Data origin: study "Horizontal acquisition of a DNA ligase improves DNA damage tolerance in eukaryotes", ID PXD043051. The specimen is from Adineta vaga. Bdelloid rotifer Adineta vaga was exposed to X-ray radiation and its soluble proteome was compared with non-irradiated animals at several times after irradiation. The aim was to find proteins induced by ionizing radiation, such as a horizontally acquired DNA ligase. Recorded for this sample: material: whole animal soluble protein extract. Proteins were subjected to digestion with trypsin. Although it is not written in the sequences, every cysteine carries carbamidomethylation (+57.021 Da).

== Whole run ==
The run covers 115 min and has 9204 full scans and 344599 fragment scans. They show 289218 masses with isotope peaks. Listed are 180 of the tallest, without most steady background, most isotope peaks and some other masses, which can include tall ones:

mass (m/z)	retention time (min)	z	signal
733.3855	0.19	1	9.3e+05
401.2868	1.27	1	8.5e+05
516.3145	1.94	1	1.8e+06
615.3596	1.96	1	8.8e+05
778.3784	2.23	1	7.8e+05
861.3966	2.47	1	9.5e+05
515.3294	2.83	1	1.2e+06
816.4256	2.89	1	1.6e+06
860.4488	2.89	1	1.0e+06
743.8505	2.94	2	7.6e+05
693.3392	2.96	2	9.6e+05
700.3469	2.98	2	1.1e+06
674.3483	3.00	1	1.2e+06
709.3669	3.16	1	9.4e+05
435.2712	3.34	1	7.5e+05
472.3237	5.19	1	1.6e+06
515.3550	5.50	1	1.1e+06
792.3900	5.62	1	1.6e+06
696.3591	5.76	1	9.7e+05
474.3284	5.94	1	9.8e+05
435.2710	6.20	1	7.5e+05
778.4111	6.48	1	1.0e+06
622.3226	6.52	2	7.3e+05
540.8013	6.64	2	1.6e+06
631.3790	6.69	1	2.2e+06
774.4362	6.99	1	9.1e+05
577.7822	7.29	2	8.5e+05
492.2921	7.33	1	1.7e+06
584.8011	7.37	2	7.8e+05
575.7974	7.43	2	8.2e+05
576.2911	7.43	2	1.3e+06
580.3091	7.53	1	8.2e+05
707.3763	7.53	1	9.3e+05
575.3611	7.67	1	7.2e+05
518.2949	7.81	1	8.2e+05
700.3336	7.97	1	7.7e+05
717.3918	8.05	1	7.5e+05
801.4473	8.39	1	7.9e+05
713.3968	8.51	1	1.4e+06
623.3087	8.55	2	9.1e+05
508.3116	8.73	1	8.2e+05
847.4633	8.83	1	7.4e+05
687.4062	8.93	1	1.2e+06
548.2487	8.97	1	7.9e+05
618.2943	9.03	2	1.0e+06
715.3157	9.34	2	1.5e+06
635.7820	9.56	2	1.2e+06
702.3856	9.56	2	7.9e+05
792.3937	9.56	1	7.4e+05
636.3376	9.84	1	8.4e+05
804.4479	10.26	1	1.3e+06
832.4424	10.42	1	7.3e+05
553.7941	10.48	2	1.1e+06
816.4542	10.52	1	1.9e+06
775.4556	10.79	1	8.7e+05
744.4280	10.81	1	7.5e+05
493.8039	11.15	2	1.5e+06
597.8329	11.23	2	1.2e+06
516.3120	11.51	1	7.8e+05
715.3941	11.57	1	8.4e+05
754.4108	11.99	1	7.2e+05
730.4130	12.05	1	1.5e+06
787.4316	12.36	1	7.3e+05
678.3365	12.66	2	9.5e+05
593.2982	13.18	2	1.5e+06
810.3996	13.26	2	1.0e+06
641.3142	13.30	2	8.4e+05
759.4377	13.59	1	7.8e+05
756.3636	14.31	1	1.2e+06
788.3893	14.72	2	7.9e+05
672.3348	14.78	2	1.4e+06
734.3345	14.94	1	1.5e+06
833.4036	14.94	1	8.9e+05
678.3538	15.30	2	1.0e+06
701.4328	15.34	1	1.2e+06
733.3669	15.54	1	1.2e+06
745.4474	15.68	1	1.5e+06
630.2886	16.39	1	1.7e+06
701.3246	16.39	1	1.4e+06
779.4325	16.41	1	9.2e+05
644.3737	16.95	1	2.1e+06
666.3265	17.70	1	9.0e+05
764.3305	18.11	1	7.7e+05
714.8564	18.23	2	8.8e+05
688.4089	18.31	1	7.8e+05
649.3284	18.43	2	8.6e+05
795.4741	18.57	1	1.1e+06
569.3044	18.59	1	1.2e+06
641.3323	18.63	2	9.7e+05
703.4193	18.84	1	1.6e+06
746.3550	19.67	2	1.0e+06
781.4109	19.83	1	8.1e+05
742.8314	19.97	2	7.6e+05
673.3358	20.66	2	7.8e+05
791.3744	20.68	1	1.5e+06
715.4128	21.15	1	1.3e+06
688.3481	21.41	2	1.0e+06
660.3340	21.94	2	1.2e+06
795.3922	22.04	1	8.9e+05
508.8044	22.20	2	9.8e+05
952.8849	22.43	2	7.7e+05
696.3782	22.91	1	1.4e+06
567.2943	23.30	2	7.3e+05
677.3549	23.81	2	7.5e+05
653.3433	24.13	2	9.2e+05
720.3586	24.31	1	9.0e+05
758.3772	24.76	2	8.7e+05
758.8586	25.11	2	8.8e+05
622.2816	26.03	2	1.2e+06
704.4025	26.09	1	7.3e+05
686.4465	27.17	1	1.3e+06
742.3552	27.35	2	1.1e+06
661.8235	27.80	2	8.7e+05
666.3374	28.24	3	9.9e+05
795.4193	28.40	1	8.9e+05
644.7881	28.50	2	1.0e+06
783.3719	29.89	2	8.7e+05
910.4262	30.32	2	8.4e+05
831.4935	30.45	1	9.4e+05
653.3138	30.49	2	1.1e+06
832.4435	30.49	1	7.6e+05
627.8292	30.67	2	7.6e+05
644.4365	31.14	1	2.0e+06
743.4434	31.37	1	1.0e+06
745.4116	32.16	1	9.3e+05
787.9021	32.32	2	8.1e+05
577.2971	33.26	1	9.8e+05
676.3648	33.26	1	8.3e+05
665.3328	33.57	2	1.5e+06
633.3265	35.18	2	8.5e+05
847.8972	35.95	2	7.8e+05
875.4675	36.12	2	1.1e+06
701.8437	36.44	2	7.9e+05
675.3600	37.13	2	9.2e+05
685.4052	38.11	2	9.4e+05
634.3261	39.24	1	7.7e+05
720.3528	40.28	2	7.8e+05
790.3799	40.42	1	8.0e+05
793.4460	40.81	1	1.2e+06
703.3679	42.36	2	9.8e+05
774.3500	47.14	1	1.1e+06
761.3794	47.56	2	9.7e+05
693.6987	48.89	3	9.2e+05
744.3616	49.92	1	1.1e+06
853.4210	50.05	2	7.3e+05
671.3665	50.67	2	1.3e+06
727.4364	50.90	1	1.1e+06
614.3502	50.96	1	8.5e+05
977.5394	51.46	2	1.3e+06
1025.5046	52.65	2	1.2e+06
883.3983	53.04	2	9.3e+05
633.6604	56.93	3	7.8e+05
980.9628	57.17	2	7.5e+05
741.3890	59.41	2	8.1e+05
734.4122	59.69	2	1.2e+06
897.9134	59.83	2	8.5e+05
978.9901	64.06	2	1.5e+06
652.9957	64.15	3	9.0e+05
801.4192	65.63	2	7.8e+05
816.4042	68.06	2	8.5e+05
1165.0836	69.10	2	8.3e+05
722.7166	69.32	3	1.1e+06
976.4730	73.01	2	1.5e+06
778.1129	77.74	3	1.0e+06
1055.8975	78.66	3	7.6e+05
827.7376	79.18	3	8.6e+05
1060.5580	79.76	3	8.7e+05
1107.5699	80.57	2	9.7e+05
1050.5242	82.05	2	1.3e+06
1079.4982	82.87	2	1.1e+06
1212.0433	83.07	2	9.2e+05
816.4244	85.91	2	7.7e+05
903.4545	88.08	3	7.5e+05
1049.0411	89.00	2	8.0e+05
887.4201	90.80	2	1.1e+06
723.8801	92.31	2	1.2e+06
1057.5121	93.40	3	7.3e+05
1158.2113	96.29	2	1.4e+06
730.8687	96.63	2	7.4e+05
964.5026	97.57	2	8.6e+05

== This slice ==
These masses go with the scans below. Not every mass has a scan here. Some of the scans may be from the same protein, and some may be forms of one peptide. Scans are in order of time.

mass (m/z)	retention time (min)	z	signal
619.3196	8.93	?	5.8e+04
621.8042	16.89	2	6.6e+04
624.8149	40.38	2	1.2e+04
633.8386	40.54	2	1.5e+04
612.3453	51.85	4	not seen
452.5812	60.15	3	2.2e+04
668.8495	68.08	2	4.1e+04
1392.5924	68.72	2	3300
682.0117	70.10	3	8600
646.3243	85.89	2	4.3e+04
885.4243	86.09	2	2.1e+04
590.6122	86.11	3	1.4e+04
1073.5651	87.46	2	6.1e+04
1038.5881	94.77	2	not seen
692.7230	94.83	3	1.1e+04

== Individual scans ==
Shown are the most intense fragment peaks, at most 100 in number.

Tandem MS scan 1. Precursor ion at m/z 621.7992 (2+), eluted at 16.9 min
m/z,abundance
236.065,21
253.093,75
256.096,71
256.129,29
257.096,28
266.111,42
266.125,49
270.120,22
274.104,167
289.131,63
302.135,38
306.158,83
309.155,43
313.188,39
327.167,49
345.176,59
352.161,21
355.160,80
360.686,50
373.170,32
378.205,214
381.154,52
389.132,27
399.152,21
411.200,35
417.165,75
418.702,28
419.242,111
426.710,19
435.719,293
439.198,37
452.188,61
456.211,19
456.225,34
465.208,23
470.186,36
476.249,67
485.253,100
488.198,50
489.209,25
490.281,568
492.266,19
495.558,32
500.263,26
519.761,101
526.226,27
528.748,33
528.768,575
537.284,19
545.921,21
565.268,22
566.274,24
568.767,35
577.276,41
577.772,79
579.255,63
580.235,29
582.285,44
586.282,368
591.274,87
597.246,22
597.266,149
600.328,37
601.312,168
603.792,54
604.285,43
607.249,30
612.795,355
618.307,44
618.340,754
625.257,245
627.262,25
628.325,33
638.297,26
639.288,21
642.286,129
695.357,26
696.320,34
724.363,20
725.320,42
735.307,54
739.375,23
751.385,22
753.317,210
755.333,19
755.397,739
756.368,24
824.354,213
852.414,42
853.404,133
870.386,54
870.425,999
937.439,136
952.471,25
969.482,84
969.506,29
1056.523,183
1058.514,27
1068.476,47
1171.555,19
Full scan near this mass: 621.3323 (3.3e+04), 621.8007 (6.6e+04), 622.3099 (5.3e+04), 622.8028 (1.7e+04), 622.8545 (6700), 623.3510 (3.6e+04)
First choice: ADSVDHQALMR
Confidence: 99%
Source protein: Uncharacterized protein (XAT740_LOCUS56738, A0A816FE63, Adineta ricciae)
Explained peaks: y2+ = 306.158 | y3+ = 419.242 | y4+ = 490.281 | y5+ = 618.340 | y6+ = 755.397 | y6++ = 378.205 | y7+ = 870.425 | y7++ = 435.719 | y8+ = 969.482 | y8++ = 485.253 | y9+ = 1056.523 | y9++ = 528.768 | y10+ = 1171.555 | y10++ = 586.282 | b3+ = 274.104 | b4+ = 373.170 | b5+ = 488.198 | b6+ = 625.257 | b7+ = 753.317 | b8+ = 824.354 | b9+ = 937.439 | b10+ = 1068.476 | y2-NH3+ = 289.131 | y5-NH3+ = 601.312 | y7-H2O+ = 852.414 | y7-NH3+ = 853.404 | y7-H2O++ = 426.710 | y8-NH3+ = 952.471 | y8-H2O++ = 476.249 | y9-H2O++ = 519.761 | y10-H2O++ = 577.276 | y10-NH3++ = 577.772 | b3-H2O+ = 256.096 | b4-H2O+ = 355.160 | b5-H2O+ = 470.186 | b6-H2O+ = 607.249 | b7-H2O+ = 735.307 | b10-NH3++ = 526.226 | a4+ = 345.176 | a6+ = 597.266 | a7+ = 725.320 | p-H2O++ = 612.795 | int. DH = 253.093 | int. HQ = 266.125 | int. DSV = 302.135 | int. QAL = 313.188 | int. VDH = 352.161 | int. DHQ = 381.154 | int. DSVD = 417.165 | int. DHQA = 452.188

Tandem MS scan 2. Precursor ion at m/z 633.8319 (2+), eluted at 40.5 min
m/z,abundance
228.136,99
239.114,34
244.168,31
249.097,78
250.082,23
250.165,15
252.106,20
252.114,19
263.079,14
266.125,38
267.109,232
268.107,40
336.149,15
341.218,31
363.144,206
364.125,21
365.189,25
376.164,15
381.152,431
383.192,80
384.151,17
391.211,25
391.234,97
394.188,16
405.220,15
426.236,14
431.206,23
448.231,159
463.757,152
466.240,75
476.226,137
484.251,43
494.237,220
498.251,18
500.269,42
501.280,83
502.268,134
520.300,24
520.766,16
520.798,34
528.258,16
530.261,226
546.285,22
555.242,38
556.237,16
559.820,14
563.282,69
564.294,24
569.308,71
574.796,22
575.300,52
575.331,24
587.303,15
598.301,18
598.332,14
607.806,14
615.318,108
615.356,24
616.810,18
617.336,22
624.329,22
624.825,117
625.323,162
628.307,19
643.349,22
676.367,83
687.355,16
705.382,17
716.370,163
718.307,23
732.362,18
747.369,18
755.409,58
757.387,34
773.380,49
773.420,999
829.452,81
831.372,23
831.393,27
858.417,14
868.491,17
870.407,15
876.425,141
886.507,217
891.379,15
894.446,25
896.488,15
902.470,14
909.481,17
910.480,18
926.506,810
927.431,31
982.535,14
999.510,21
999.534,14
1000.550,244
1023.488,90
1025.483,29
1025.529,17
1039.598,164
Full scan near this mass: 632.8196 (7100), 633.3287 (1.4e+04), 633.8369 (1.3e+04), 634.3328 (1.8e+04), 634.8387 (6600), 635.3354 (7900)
First choice: EHNIPLGDFPK
Confidence: 99%
Source protein: Uncharacterized protein (XAT740_LOCUS56738, A0A816FE63, Adineta ricciae)
Explained peaks: y2+ = 244.168 | y3+ = 391.234 | y5+ = 563.282 | y6+ = 676.367 | y7+ = 773.420 | y8+ = 886.507 | y9+ = 1000.550 | y10++ = 569.308 | b2+ = 267.109 | b3+ = 381.152 | b4+ = 494.237 | b8+ = 876.425 | b9+ = 1023.488 | y7-H2O+ = 755.409 | y8-H2O+ = 868.491 | y9-H2O+ = 982.535 | b2-H2O+ = 249.097 | b3-H2O+ = 363.144 | b3-NH3+ = 364.125 | b4-H2O+ = 476.226 | b6-NH3+ = 687.355 | b8-H2O+ = 858.417 | a2+ = 239.114 | a4+ = 466.240 | p-H2O++ = 624.825 | p-NH3++ = 625.323 | int. NI = 228.136 | int. PLGD = 383.192 | int. PLGDF = 530.261

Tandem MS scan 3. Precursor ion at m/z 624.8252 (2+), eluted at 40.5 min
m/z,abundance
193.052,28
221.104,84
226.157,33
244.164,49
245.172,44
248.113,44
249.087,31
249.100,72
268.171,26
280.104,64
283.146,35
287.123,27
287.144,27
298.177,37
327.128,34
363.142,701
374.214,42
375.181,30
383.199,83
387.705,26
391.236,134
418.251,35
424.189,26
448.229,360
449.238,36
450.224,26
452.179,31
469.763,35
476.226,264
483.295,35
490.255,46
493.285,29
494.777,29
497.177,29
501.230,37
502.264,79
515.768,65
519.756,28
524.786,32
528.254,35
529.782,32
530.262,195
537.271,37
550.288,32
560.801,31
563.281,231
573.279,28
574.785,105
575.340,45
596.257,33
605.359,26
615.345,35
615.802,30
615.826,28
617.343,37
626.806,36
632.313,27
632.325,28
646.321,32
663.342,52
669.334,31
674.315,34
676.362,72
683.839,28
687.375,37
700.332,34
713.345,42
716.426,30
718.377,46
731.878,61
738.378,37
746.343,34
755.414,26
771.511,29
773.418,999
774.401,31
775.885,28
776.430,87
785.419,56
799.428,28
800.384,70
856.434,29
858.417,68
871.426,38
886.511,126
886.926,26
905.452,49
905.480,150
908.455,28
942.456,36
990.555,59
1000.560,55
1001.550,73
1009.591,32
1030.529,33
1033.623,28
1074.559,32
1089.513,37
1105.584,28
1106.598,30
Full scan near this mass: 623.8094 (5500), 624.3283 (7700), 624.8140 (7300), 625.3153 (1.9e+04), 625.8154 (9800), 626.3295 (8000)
Against scan 2, the neutral mass is about 18.01 Da lighter. The peaks in common include that scan's y2+, y3+, y5+, y6+, y7+, y8+ and y9+. Shifted by that mass: scan 2's b2+ to 249.100, b3+ to 363.142, b4+ to 476.226, b8+ to 858.417.
First choice: (pyro)-EHNIPLGDFPK
Confidence: 70%
Source protein: Uncharacterized protein (XAT740_LOCUS56738, A0A816FE63, Adineta ricciae), if the peptide is right
Explained peaks: y2+ = 244.164 | y3+ = 391.236 | y5+ = 563.281 | y6+ = 676.362 | y7+ = 773.418 | y8+ = 886.511 | y9+ = 1000.560 | b2+ = 249.100 | b3+ = 363.142 | b4+ = 476.226 | b5+ = 573.279 | b5++ = 287.144 | b8+ = 858.417 | y2-H2O+ = 226.157 | y3-NH3+ = 374.214 | y7-H2O+ = 755.414 | y10-NH3++ = 560.801 | b6-NH3+ = 669.334 | a2+ = 221.104 | a4+ = 448.229 | p-H2O++ = 615.826 | int. PLGDF = 530.262

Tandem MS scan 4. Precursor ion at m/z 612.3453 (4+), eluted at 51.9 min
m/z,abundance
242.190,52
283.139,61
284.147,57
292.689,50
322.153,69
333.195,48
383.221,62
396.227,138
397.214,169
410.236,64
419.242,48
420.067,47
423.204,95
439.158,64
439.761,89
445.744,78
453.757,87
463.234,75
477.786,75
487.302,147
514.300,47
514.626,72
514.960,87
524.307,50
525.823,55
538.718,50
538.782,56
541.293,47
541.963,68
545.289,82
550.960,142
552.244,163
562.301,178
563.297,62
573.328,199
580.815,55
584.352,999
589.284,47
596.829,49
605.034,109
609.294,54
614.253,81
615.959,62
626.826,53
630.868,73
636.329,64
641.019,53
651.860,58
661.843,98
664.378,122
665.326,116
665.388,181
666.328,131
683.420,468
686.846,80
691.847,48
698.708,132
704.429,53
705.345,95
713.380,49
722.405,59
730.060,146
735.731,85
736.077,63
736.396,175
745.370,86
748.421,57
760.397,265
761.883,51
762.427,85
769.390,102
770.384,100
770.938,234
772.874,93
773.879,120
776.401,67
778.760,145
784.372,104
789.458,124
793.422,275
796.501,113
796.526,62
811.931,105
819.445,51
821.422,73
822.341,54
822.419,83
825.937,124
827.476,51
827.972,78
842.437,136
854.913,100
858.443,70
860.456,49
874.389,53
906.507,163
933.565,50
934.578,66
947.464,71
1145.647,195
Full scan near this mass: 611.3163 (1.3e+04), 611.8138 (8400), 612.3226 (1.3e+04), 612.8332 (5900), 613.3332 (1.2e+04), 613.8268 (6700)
First choice: IKLDGHELPNALPDHLVPPSKR
Confidence: 99%
Source protein: Uncharacterized protein (XAT740_LOCUS56738, A0A816FE63, Adineta ricciae)
Explained peaks: y4+ = 487.302 | y5+ = 584.352 | y6+ = 683.420 | y7+ = 796.501 | y8+ = 933.565 | y10+ = 1145.647 | y10++ = 573.328 | y12++ = 665.388 | y13++ = 722.405 | y14++ = 770.938 | y15++ = 827.476 | y20+++ = 735.731 | b2+ = 242.190 | b6+ = 664.378 | b7+ = 793.422 | b7++ = 397.214 | b8+ = 906.507 | b8++ = 453.757 | b15++ = 825.937 | b15+++ = 550.960 | y14-NH3++ = 762.427 | b7-NH3+ = 776.401 | int. PNA = 283.139 | int. LPNA = 396.227 | int. DGHE = 439.158 | int. LPDH = 463.234 | int. PDHLV = 562.301 | y15++ isotope = 827.972

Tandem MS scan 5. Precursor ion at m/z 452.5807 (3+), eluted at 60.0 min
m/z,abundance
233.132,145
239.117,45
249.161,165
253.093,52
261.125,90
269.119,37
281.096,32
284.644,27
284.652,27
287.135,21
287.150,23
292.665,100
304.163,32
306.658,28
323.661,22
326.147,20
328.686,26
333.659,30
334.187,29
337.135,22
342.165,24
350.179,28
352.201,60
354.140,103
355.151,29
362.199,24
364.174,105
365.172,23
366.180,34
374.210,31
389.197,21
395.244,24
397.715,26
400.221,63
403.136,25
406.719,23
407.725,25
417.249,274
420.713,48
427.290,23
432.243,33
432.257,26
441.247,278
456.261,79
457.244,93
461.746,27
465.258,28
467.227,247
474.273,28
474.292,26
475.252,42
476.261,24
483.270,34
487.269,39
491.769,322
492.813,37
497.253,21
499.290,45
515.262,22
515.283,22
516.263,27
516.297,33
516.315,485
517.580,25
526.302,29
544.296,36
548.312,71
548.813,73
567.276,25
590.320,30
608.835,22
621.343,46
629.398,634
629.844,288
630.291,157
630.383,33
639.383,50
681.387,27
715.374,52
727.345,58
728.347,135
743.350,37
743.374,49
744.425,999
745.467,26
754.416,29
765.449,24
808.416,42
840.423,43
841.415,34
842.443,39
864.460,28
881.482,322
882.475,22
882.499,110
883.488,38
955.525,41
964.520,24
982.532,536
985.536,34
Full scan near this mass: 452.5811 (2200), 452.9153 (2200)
First choice: unassigned

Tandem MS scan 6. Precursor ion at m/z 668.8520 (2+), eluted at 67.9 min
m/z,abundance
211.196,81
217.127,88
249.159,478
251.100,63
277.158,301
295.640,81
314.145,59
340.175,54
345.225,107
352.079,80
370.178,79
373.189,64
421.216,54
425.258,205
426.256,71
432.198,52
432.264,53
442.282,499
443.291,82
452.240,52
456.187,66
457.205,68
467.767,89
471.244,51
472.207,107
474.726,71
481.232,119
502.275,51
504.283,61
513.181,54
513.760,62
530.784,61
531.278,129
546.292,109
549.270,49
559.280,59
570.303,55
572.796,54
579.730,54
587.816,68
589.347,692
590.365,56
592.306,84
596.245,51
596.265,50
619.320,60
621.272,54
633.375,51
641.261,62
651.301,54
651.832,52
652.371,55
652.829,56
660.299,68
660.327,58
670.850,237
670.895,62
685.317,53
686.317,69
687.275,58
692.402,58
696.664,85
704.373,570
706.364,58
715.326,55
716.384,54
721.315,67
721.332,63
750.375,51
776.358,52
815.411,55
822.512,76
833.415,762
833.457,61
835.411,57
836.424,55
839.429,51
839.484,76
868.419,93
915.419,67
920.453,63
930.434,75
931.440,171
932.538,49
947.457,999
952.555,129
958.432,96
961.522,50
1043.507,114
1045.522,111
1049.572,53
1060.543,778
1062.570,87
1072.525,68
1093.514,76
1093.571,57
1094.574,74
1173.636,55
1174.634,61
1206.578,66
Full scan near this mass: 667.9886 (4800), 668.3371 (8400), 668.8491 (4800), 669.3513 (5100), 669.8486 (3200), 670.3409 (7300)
First choice: YLLNEDFPGIR
Confidence: 99%
Source protein: Uncharacterized protein (XAT740_LOCUS56738, A0A816FE63, Adineta ricciae)
Explained peaks: y3+ = 345.225 | y4+ = 442.282 | y5+ = 589.347 | y6+ = 704.373 | y7+ = 833.415 | y8+ = 947.457 | y9+ = 1060.543 | y9++ = 530.784 | y10+ = 1173.636 | b2+ = 277.158 | b4+ = 504.283 | y4-NH3+ = 425.258 | y7-H2O+ = 815.411 | y8-NH3+ = 930.434 | y9-NH3+ = 1043.507 | a2+ = 249.159 | p-NH3++ = 660.327 | int. LNED = 472.207 | y10+ isotope = 1174.634

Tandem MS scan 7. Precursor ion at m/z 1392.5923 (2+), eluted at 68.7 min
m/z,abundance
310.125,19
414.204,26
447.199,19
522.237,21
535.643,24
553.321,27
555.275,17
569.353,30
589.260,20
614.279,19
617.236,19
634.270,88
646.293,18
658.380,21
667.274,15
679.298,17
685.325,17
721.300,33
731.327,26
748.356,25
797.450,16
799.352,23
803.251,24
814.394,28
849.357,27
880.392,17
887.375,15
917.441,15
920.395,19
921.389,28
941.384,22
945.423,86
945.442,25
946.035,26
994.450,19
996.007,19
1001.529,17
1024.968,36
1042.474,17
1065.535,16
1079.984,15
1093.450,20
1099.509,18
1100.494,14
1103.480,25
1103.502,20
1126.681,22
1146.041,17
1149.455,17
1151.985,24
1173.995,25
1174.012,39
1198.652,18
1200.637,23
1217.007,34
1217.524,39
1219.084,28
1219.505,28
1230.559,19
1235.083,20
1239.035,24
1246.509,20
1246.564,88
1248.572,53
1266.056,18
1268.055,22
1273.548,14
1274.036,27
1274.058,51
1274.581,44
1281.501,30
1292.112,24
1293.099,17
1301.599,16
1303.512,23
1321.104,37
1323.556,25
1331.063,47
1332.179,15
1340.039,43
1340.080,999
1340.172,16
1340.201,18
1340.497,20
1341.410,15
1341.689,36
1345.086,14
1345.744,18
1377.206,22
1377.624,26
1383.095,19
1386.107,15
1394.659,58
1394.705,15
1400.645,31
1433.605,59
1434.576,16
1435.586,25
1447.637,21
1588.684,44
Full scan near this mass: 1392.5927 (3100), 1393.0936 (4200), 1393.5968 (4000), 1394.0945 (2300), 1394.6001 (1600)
First choice: not identified

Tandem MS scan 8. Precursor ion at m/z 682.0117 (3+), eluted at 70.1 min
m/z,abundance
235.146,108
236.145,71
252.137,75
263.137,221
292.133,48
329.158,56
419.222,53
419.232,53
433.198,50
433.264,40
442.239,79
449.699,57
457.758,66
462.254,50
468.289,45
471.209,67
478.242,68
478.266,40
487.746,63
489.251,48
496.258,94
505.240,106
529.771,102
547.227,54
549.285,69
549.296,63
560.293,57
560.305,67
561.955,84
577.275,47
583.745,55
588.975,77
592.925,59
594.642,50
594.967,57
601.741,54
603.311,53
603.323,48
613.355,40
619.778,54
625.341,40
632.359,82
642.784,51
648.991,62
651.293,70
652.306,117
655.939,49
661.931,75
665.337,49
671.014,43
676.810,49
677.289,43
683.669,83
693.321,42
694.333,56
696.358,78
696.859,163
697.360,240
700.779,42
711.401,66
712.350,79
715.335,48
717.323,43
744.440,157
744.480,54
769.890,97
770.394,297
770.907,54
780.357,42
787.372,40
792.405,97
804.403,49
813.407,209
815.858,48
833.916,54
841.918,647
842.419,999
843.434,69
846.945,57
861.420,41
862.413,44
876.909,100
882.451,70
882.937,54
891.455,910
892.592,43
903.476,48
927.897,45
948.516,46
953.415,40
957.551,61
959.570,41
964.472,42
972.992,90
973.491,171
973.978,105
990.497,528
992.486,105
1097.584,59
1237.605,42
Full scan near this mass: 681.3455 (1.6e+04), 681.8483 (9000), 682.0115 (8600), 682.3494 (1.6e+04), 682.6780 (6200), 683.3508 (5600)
First choice: unknown

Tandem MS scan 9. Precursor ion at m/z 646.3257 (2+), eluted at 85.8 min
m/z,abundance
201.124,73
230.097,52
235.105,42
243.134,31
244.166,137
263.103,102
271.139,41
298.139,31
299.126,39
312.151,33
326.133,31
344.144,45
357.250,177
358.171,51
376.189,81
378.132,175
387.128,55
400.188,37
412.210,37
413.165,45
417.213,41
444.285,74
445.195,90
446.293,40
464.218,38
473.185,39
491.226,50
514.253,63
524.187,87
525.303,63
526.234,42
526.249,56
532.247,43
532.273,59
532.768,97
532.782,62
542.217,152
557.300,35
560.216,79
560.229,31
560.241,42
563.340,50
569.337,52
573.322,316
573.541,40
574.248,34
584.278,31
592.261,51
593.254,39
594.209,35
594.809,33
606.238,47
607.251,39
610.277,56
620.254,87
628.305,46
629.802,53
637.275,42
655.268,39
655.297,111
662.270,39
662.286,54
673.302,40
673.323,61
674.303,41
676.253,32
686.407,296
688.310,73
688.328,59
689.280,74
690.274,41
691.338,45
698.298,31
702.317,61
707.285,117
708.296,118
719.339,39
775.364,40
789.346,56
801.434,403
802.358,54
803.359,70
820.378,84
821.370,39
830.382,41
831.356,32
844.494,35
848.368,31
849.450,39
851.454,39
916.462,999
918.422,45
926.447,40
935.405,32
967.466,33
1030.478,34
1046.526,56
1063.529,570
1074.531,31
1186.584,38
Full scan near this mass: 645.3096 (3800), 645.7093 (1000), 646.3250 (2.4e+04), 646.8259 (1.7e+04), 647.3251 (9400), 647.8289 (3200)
First choice: DLFDDLESLPK
Confidence: 99%
Source protein: Uncharacterized protein (XAT740_LOCUS56738, A0A816FE63, Adineta ricciae)
Explained peaks: y2+ = 244.166 | y3+ = 357.250 | y4+ = 444.285 | y5+ = 573.322 | y6+ = 686.407 | y7+ = 801.434 | y8+ = 916.462 | y9+ = 1063.529 | y9++ = 532.273 | b3+ = 376.189 | b5+ = 606.238 | b6+ = 719.339 | b7+ = 848.368 | b8+ = 935.405 | b3-H2O+ = 358.171 | b9-H2O+ = 1030.478 | a2+ = 201.124 | a7+ = 820.378 | int. LE = 243.134 | int. FD = 263.103 | int. DDL = 344.144 | int. FDD = 378.132 | int. DLES = 445.195 | int. DDLE = 473.185

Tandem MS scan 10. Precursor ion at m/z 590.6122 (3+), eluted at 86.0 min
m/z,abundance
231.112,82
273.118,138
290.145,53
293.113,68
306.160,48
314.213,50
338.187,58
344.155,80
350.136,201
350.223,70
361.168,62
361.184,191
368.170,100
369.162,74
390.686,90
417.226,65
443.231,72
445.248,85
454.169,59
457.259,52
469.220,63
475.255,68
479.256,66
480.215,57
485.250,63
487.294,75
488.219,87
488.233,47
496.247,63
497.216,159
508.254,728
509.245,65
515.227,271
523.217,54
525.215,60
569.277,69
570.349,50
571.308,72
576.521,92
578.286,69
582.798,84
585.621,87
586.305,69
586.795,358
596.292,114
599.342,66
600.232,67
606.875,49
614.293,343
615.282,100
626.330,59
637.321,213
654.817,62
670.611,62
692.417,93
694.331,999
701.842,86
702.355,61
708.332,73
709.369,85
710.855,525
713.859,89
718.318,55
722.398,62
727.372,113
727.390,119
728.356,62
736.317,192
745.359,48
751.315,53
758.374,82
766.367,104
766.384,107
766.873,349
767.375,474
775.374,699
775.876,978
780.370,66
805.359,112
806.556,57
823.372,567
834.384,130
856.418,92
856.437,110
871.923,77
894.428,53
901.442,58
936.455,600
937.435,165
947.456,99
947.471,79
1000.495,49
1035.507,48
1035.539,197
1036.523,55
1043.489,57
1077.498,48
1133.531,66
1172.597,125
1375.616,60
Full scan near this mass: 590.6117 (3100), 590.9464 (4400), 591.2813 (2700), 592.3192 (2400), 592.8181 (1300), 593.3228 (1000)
First choice: GYEFTHVLEWFADR
Confidence: 99%
Source protein: Uncharacterized protein (XAT740_LOCUS56738, A0A816FE63, Adineta ricciae)
Explained peaks: y2+ = 290.145 | y3+ = 361.184 | y4+ = 508.254 | y5+ = 694.331 | y6+ = 823.372 | y7+ = 936.455 | y8+ = 1035.539 | y9+ = 1172.597 | y9++ = 586.795 | y10++ = 637.321 | y11++ = 710.855 | y12++ = 775.374 | b3+ = 350.136 | b7+ = 834.384 | b8+ = 947.456 | y2-NH3+ = 273.118 | y3-NH3+ = 344.155 | y6-H2O+ = 805.359 | y9-NH3++ = 578.286 | y11-H2O++ = 701.842 | y12-H2O++ = 766.367 | y12-NH3++ = 766.873 | int. YE = 293.113 | int. FTHV = 485.250 | int. EFTH = 515.227 | y12-NH3++ isotope = 767.375 | y12++ isotope = 775.876

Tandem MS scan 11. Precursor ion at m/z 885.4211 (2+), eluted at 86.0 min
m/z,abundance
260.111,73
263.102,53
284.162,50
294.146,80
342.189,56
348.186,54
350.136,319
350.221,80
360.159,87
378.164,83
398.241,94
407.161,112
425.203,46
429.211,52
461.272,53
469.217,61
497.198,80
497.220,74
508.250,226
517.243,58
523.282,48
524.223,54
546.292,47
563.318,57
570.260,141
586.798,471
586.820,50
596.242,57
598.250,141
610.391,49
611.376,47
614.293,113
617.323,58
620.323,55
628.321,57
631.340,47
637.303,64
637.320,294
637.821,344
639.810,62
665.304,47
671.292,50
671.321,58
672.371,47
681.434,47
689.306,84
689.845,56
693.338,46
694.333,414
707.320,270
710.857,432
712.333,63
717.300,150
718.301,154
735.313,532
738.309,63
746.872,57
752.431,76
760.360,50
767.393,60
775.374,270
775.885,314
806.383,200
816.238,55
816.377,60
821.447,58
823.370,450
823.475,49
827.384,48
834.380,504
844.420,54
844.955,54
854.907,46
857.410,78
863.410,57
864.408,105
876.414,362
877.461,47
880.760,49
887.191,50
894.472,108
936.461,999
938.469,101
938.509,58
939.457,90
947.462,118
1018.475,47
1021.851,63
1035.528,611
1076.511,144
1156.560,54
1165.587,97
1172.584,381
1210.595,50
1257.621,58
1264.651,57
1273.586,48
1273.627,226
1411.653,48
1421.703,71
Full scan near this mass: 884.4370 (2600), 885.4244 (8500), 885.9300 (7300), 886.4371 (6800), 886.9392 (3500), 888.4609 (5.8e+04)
Same neutral mass as scan 10, in a different charge state and at about the same time. Recurring here: that scan's y6+, y7+, y8+, y9+, y9++, y10++, y11++ and y12++.
First choice: GYEFTHVLEWFADR
Confidence: 99%
Source protein: Uncharacterized protein (XAT740_LOCUS56738, A0A816FE63, Adineta ricciae)
Explained peaks: y4+ = 508.250 | y5+ = 694.333 | y6+ = 823.370 | y7+ = 936.461 | y8+ = 1035.528 | y9+ = 1172.584 | y9++ = 586.798 | y10+ = 1273.627 | y10++ = 637.320 | y11++ = 710.857 | y12++ = 775.374 | b3+ = 350.136 | b4+ = 497.198 | b5+ = 598.250 | b6+ = 735.313 | b7+ = 834.380 | b8+ = 947.462 | b9+ = 1076.511 | y10-H2O++ = 628.321 | b6-H2O+ = 717.300 | b7-H2O+ = 816.377 | a5+ = 570.260 | a6+ = 707.320 | a7+ = 806.383 | p-H2O++ = 876.414 | int. HVL = 350.221 | int. EFT-H2O = 360.159 | int. EFT = 378.164 | int. LEW = 429.211 | y10++ isotope = 637.821

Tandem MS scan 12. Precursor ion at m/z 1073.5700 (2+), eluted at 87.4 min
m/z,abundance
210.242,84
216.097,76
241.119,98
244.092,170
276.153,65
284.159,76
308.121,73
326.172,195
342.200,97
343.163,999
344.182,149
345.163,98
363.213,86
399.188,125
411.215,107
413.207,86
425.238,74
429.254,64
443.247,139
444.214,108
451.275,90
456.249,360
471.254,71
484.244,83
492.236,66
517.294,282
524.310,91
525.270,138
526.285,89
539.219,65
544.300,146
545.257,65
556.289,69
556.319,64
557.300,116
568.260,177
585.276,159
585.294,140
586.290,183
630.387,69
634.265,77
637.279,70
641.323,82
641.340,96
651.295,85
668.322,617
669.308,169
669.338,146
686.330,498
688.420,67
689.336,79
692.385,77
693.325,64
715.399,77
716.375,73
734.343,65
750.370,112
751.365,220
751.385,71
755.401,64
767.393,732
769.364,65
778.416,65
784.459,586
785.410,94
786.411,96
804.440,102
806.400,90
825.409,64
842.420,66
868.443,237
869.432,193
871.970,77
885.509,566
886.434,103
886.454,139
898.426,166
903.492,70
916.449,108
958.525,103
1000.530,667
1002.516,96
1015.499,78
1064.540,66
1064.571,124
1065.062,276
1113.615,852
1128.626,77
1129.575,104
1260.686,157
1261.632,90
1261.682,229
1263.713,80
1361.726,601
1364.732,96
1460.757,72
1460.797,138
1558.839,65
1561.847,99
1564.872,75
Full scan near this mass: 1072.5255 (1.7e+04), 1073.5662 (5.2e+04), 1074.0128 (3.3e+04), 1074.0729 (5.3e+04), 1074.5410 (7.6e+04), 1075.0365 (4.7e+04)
First choice: NEVLETVTFIDTPGILAGEK
Confidence: 99%
Source protein: Uncharacterized protein (XAT740_LOCUS56738, A0A816FE63, Adineta ricciae)
Explained peaks: y2+ = 276.153 | y5+ = 517.294 | y6+ = 630.387 | y8+ = 784.459 | y9+ = 885.509 | y10+ = 1000.530 | y11+ = 1113.615 | y12+ = 1260.686 | y13+ = 1361.726 | y14+ = 1460.797 | y15+ = 1561.847 | b2+ = 244.092 | b3+ = 343.163 | b4+ = 456.249 | b5+ = 585.294 | b6+ = 686.330 | b7+ = 785.410 | b8+ = 886.454 | b11+ = 1261.632 | b5-NH3+ = 568.260 | b6-H2O+ = 668.322 | b6-NH3+ = 669.308 | b7-H2O+ = 767.393 | b8-H2O+ = 868.443 | b8-NH3+ = 869.432 | b9-H2O+ = 1015.499 | b10-NH3+ = 1129.575 | a2+ = 216.097 | p-H2O++ = 1064.571 | p-NH3++ = 1065.062 | int. LET-H2O = 326.172 | int. EVL = 342.200 | int. LET = 344.182 | int. VLET = 443.247 | y12+ isotope = 1261.682

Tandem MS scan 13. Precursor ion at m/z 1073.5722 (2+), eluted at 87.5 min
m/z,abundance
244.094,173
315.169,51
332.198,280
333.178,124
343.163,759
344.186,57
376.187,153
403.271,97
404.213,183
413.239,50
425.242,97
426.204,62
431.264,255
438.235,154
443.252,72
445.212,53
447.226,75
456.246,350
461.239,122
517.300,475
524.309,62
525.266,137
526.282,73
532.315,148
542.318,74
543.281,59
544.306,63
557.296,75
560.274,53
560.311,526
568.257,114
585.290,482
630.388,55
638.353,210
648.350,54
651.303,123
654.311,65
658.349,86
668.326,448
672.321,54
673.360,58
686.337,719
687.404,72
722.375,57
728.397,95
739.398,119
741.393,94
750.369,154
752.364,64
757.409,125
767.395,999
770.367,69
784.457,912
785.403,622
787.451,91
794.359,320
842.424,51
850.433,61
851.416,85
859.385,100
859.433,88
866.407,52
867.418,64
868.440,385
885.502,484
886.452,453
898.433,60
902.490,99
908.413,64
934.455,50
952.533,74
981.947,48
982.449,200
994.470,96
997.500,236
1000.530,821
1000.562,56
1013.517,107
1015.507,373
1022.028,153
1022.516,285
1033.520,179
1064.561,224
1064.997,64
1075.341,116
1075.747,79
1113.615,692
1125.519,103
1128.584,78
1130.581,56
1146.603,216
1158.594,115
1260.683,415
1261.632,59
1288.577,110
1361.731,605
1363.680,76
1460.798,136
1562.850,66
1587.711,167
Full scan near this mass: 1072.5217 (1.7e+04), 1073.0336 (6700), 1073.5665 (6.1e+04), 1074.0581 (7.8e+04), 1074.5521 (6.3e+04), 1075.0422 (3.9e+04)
The same precursor as scan 12 and at about the same time. The peaks in common include that scan's y6+, y8+, y9+, y10+, y11+, y12+, y13+ and y14+.
First choice: NEVLETVTFIDTPGILAGEK
Confidence: 99%
Source protein: Uncharacterized protein (XAT740_LOCUS56738, A0A816FE63, Adineta ricciae)
Explained peaks: y3+ = 333.178 | y4+ = 404.213 | y5+ = 517.300 | y6+ = 630.388 | y7+ = 687.404 | y8+ = 784.457 | y9+ = 885.502 | y10+ = 1000.530 | y11+ = 1113.615 | y12+ = 1260.683 | y13+ = 1361.731 | y14+ = 1460.798 | y17++ = 902.490 | b2+ = 244.094 | b3+ = 343.163 | b4+ = 456.246 | b5+ = 585.290 | b6+ = 686.337 | b7+ = 785.403 | b8+ = 886.452 | b9+ = 1033.520 | b10+ = 1146.603 | b11+ = 1261.632 | b4-H2O+ = 438.235 | b5-NH3+ = 568.257 | b6-H2O+ = 668.326 | b7-H2O+ = 767.395 | b8-H2O+ = 868.440 | b9-H2O+ = 1015.507 | b10-H2O+ = 1128.584 | a3+ = 315.169 | a5+ = 557.296 | a7+ = 757.409 | p-H2O++ = 1064.561 | int. FID = 376.187 | int. VLET = 443.252

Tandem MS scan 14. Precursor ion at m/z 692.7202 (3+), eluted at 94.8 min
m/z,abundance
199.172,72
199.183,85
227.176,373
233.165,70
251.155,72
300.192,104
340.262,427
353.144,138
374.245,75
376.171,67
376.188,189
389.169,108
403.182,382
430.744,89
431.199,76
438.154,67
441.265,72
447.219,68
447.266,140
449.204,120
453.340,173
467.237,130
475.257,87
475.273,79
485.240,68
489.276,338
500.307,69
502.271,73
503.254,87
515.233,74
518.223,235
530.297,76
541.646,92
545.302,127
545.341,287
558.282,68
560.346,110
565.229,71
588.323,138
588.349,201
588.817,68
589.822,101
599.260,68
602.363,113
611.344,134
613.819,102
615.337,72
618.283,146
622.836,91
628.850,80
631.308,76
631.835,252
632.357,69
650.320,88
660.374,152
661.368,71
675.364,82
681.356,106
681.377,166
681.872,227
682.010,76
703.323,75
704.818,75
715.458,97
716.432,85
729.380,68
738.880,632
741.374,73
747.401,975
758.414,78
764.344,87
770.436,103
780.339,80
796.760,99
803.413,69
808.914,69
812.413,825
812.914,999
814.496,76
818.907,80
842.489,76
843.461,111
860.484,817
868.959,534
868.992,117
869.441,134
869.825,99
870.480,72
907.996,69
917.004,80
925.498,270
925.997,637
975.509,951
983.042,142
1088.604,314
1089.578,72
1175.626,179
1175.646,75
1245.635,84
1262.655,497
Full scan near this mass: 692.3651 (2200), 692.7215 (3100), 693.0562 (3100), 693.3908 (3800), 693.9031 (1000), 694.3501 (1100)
First choice: ILLLFDVSSLDISDELKR
Confidence: 90%
Source protein: Uncharacterized protein (XAT740_LOCUS56738, A0A816FE63, Adineta ricciae)
Explained peaks: y4+ = 545.341 | y5+ = 660.374 | y6+ = 747.401 | y7+ = 860.484 | y7++ = 430.744 | y8+ = 975.509 | y9+ = 1088.604 | y10+ = 1175.626 | y10++ = 588.323 | y11+ = 1262.655 | y11++ = 631.835 | y12++ = 681.377 | y13++ = 738.880 | y14++ = 812.413 | y15++ = 868.959 | y16++ = 925.498 | b2+ = 227.176 | b3+ = 340.262 | b4+ = 453.340 | b7+ = 814.496 | y6-H2O+ = 729.380 | y7-H2O+ = 842.489 | y7-NH3+ = 843.461 | y11-NH3+ = 1245.635 | y11-H2O++ = 622.836 | y14-H2O++ = 803.413 | y16-NH3++ = 917.004 | a2+ = 199.183 | int. LLF = 374.245 | int. LFD = 376.188 | int. DVSS = 389.169 | int. SSLD = 403.182 | int. FDVS = 449.204 | int. LFDV = 475.257 | y14++ isotope = 812.914

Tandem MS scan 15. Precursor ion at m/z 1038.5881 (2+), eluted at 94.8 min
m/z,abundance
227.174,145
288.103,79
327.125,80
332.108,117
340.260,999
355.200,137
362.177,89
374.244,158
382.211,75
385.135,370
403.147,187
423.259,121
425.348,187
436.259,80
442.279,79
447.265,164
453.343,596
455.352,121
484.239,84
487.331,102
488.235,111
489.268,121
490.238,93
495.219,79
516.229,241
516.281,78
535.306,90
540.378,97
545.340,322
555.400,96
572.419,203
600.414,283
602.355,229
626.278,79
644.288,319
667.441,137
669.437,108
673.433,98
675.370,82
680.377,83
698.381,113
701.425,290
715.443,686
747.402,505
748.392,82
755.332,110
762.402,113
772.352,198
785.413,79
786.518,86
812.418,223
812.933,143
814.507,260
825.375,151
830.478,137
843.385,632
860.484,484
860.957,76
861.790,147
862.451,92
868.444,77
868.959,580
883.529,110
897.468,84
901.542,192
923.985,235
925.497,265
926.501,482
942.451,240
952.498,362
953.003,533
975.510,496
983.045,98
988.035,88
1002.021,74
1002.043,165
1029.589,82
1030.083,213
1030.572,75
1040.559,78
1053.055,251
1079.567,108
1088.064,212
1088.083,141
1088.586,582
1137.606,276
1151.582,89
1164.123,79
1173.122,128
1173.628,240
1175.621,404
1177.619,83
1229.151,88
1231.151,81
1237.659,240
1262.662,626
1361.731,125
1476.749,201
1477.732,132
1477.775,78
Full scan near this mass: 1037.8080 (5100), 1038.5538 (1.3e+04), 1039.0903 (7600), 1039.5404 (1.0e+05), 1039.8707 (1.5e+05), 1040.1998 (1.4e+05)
The same neutral mass as scan 14, in a different charge state and at about the same time. Recurring here: scan 14's y7+, y8+, y9+, y10+, y11+, y14++, y15++ and y16++.
First choice: ILLLFDVSSLDISDELKR
Confidence: 99%
Source protein: Uncharacterized protein (XAT740_LOCUS56738, A0A816FE63, Adineta ricciae)
Explained peaks: y4+ = 545.340 | y6+ = 747.402 | y7+ = 860.484 | y8+ = 975.510 | y9+ = 1088.586 | y10+ = 1175.621 | y11+ = 1262.662 | y12+ = 1361.731 | y13+ = 1476.749 | y14++ = 812.418 | y15++ = 868.959 | y16++ = 925.497 | b2+ = 227.174 | b3+ = 340.260 | b4+ = 453.343 | b5+ = 600.414 | b6+ = 715.443 | b7+ = 814.507 | b8+ = 901.542 | b8-H2O+ = 883.529 | a4+ = 425.348 | a5+ = 572.419 | a7+ = 786.518 | p-H2O++ = 1029.589 | p-NH3++ = 1030.083 | int. LLF = 374.244 | int. LLLF = 487.331 | int. LLFD = 489.268
Probably mixed in: DESALQQAVATVGPISVAIDAGHTSFQLYK, 3+, precursor 1039.54. Ions: b3+ = 332.108 | b4+ = 403.147 | y3+ = 423.259 | b5+ = 516.229 | b6+ = 644.288 | b7+ = 772.352 | b8+ = 843.385 | b9+ = 942.451 | y10+ = 1151.582

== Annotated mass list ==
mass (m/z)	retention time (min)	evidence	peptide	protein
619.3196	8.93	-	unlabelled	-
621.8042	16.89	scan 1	ADSVDHQALMR	Uncharacterized protein (A0A816FE63)
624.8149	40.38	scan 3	(pyro)-EHNIPLGDFPK (uncertain)	Uncharacterized protein (A0A816FE63), if the peptide is right
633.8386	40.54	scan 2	EHNIPLGDFPK	Uncharacterized protein (A0A816FE63)
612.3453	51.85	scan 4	IKLDGHELPNALPDHLVPPSKR	Uncharacterized protein (A0A816FE63)
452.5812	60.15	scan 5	unlabelled	-
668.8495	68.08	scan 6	YLLNEDFPGIR	Uncharacterized protein (A0A816FE63)
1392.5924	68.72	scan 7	unlabelled	-
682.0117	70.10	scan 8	unlabelled	-
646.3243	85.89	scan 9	DLFDDLESLPK	Uncharacterized protein (A0A816FE63)
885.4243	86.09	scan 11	GYEFTHVLEWFADR	Uncharacterized protein (A0A816FE63)
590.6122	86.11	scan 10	GYEFTHVLEWFADR	Uncharacterized protein (A0A816FE63)
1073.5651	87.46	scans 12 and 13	NEVLETVTFIDTPGILAGEK	Uncharacterized protein (A0A816FE63)
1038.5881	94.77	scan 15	ILLLFDVSSLDISDELKR	Uncharacterized protein (A0A816FE63)
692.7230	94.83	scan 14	ILLLFDVSSLDISDELKR	Uncharacterized protein (A0A816FE63)

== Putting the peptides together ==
- Scans 1, 2, 4, 6, 9, 10, 11, 12, 13, 14 and 15: 8 peptides of Uncharacterized protein (XAT740_LOCUS56738, A0A816FE63, Adineta ricciae). These scans cover residues 55-65, 121-140, 146-159, 163-180, 199-209, 255-265, 323-333 and 497-518 of its 545 residues. Scan 3 may belong here too.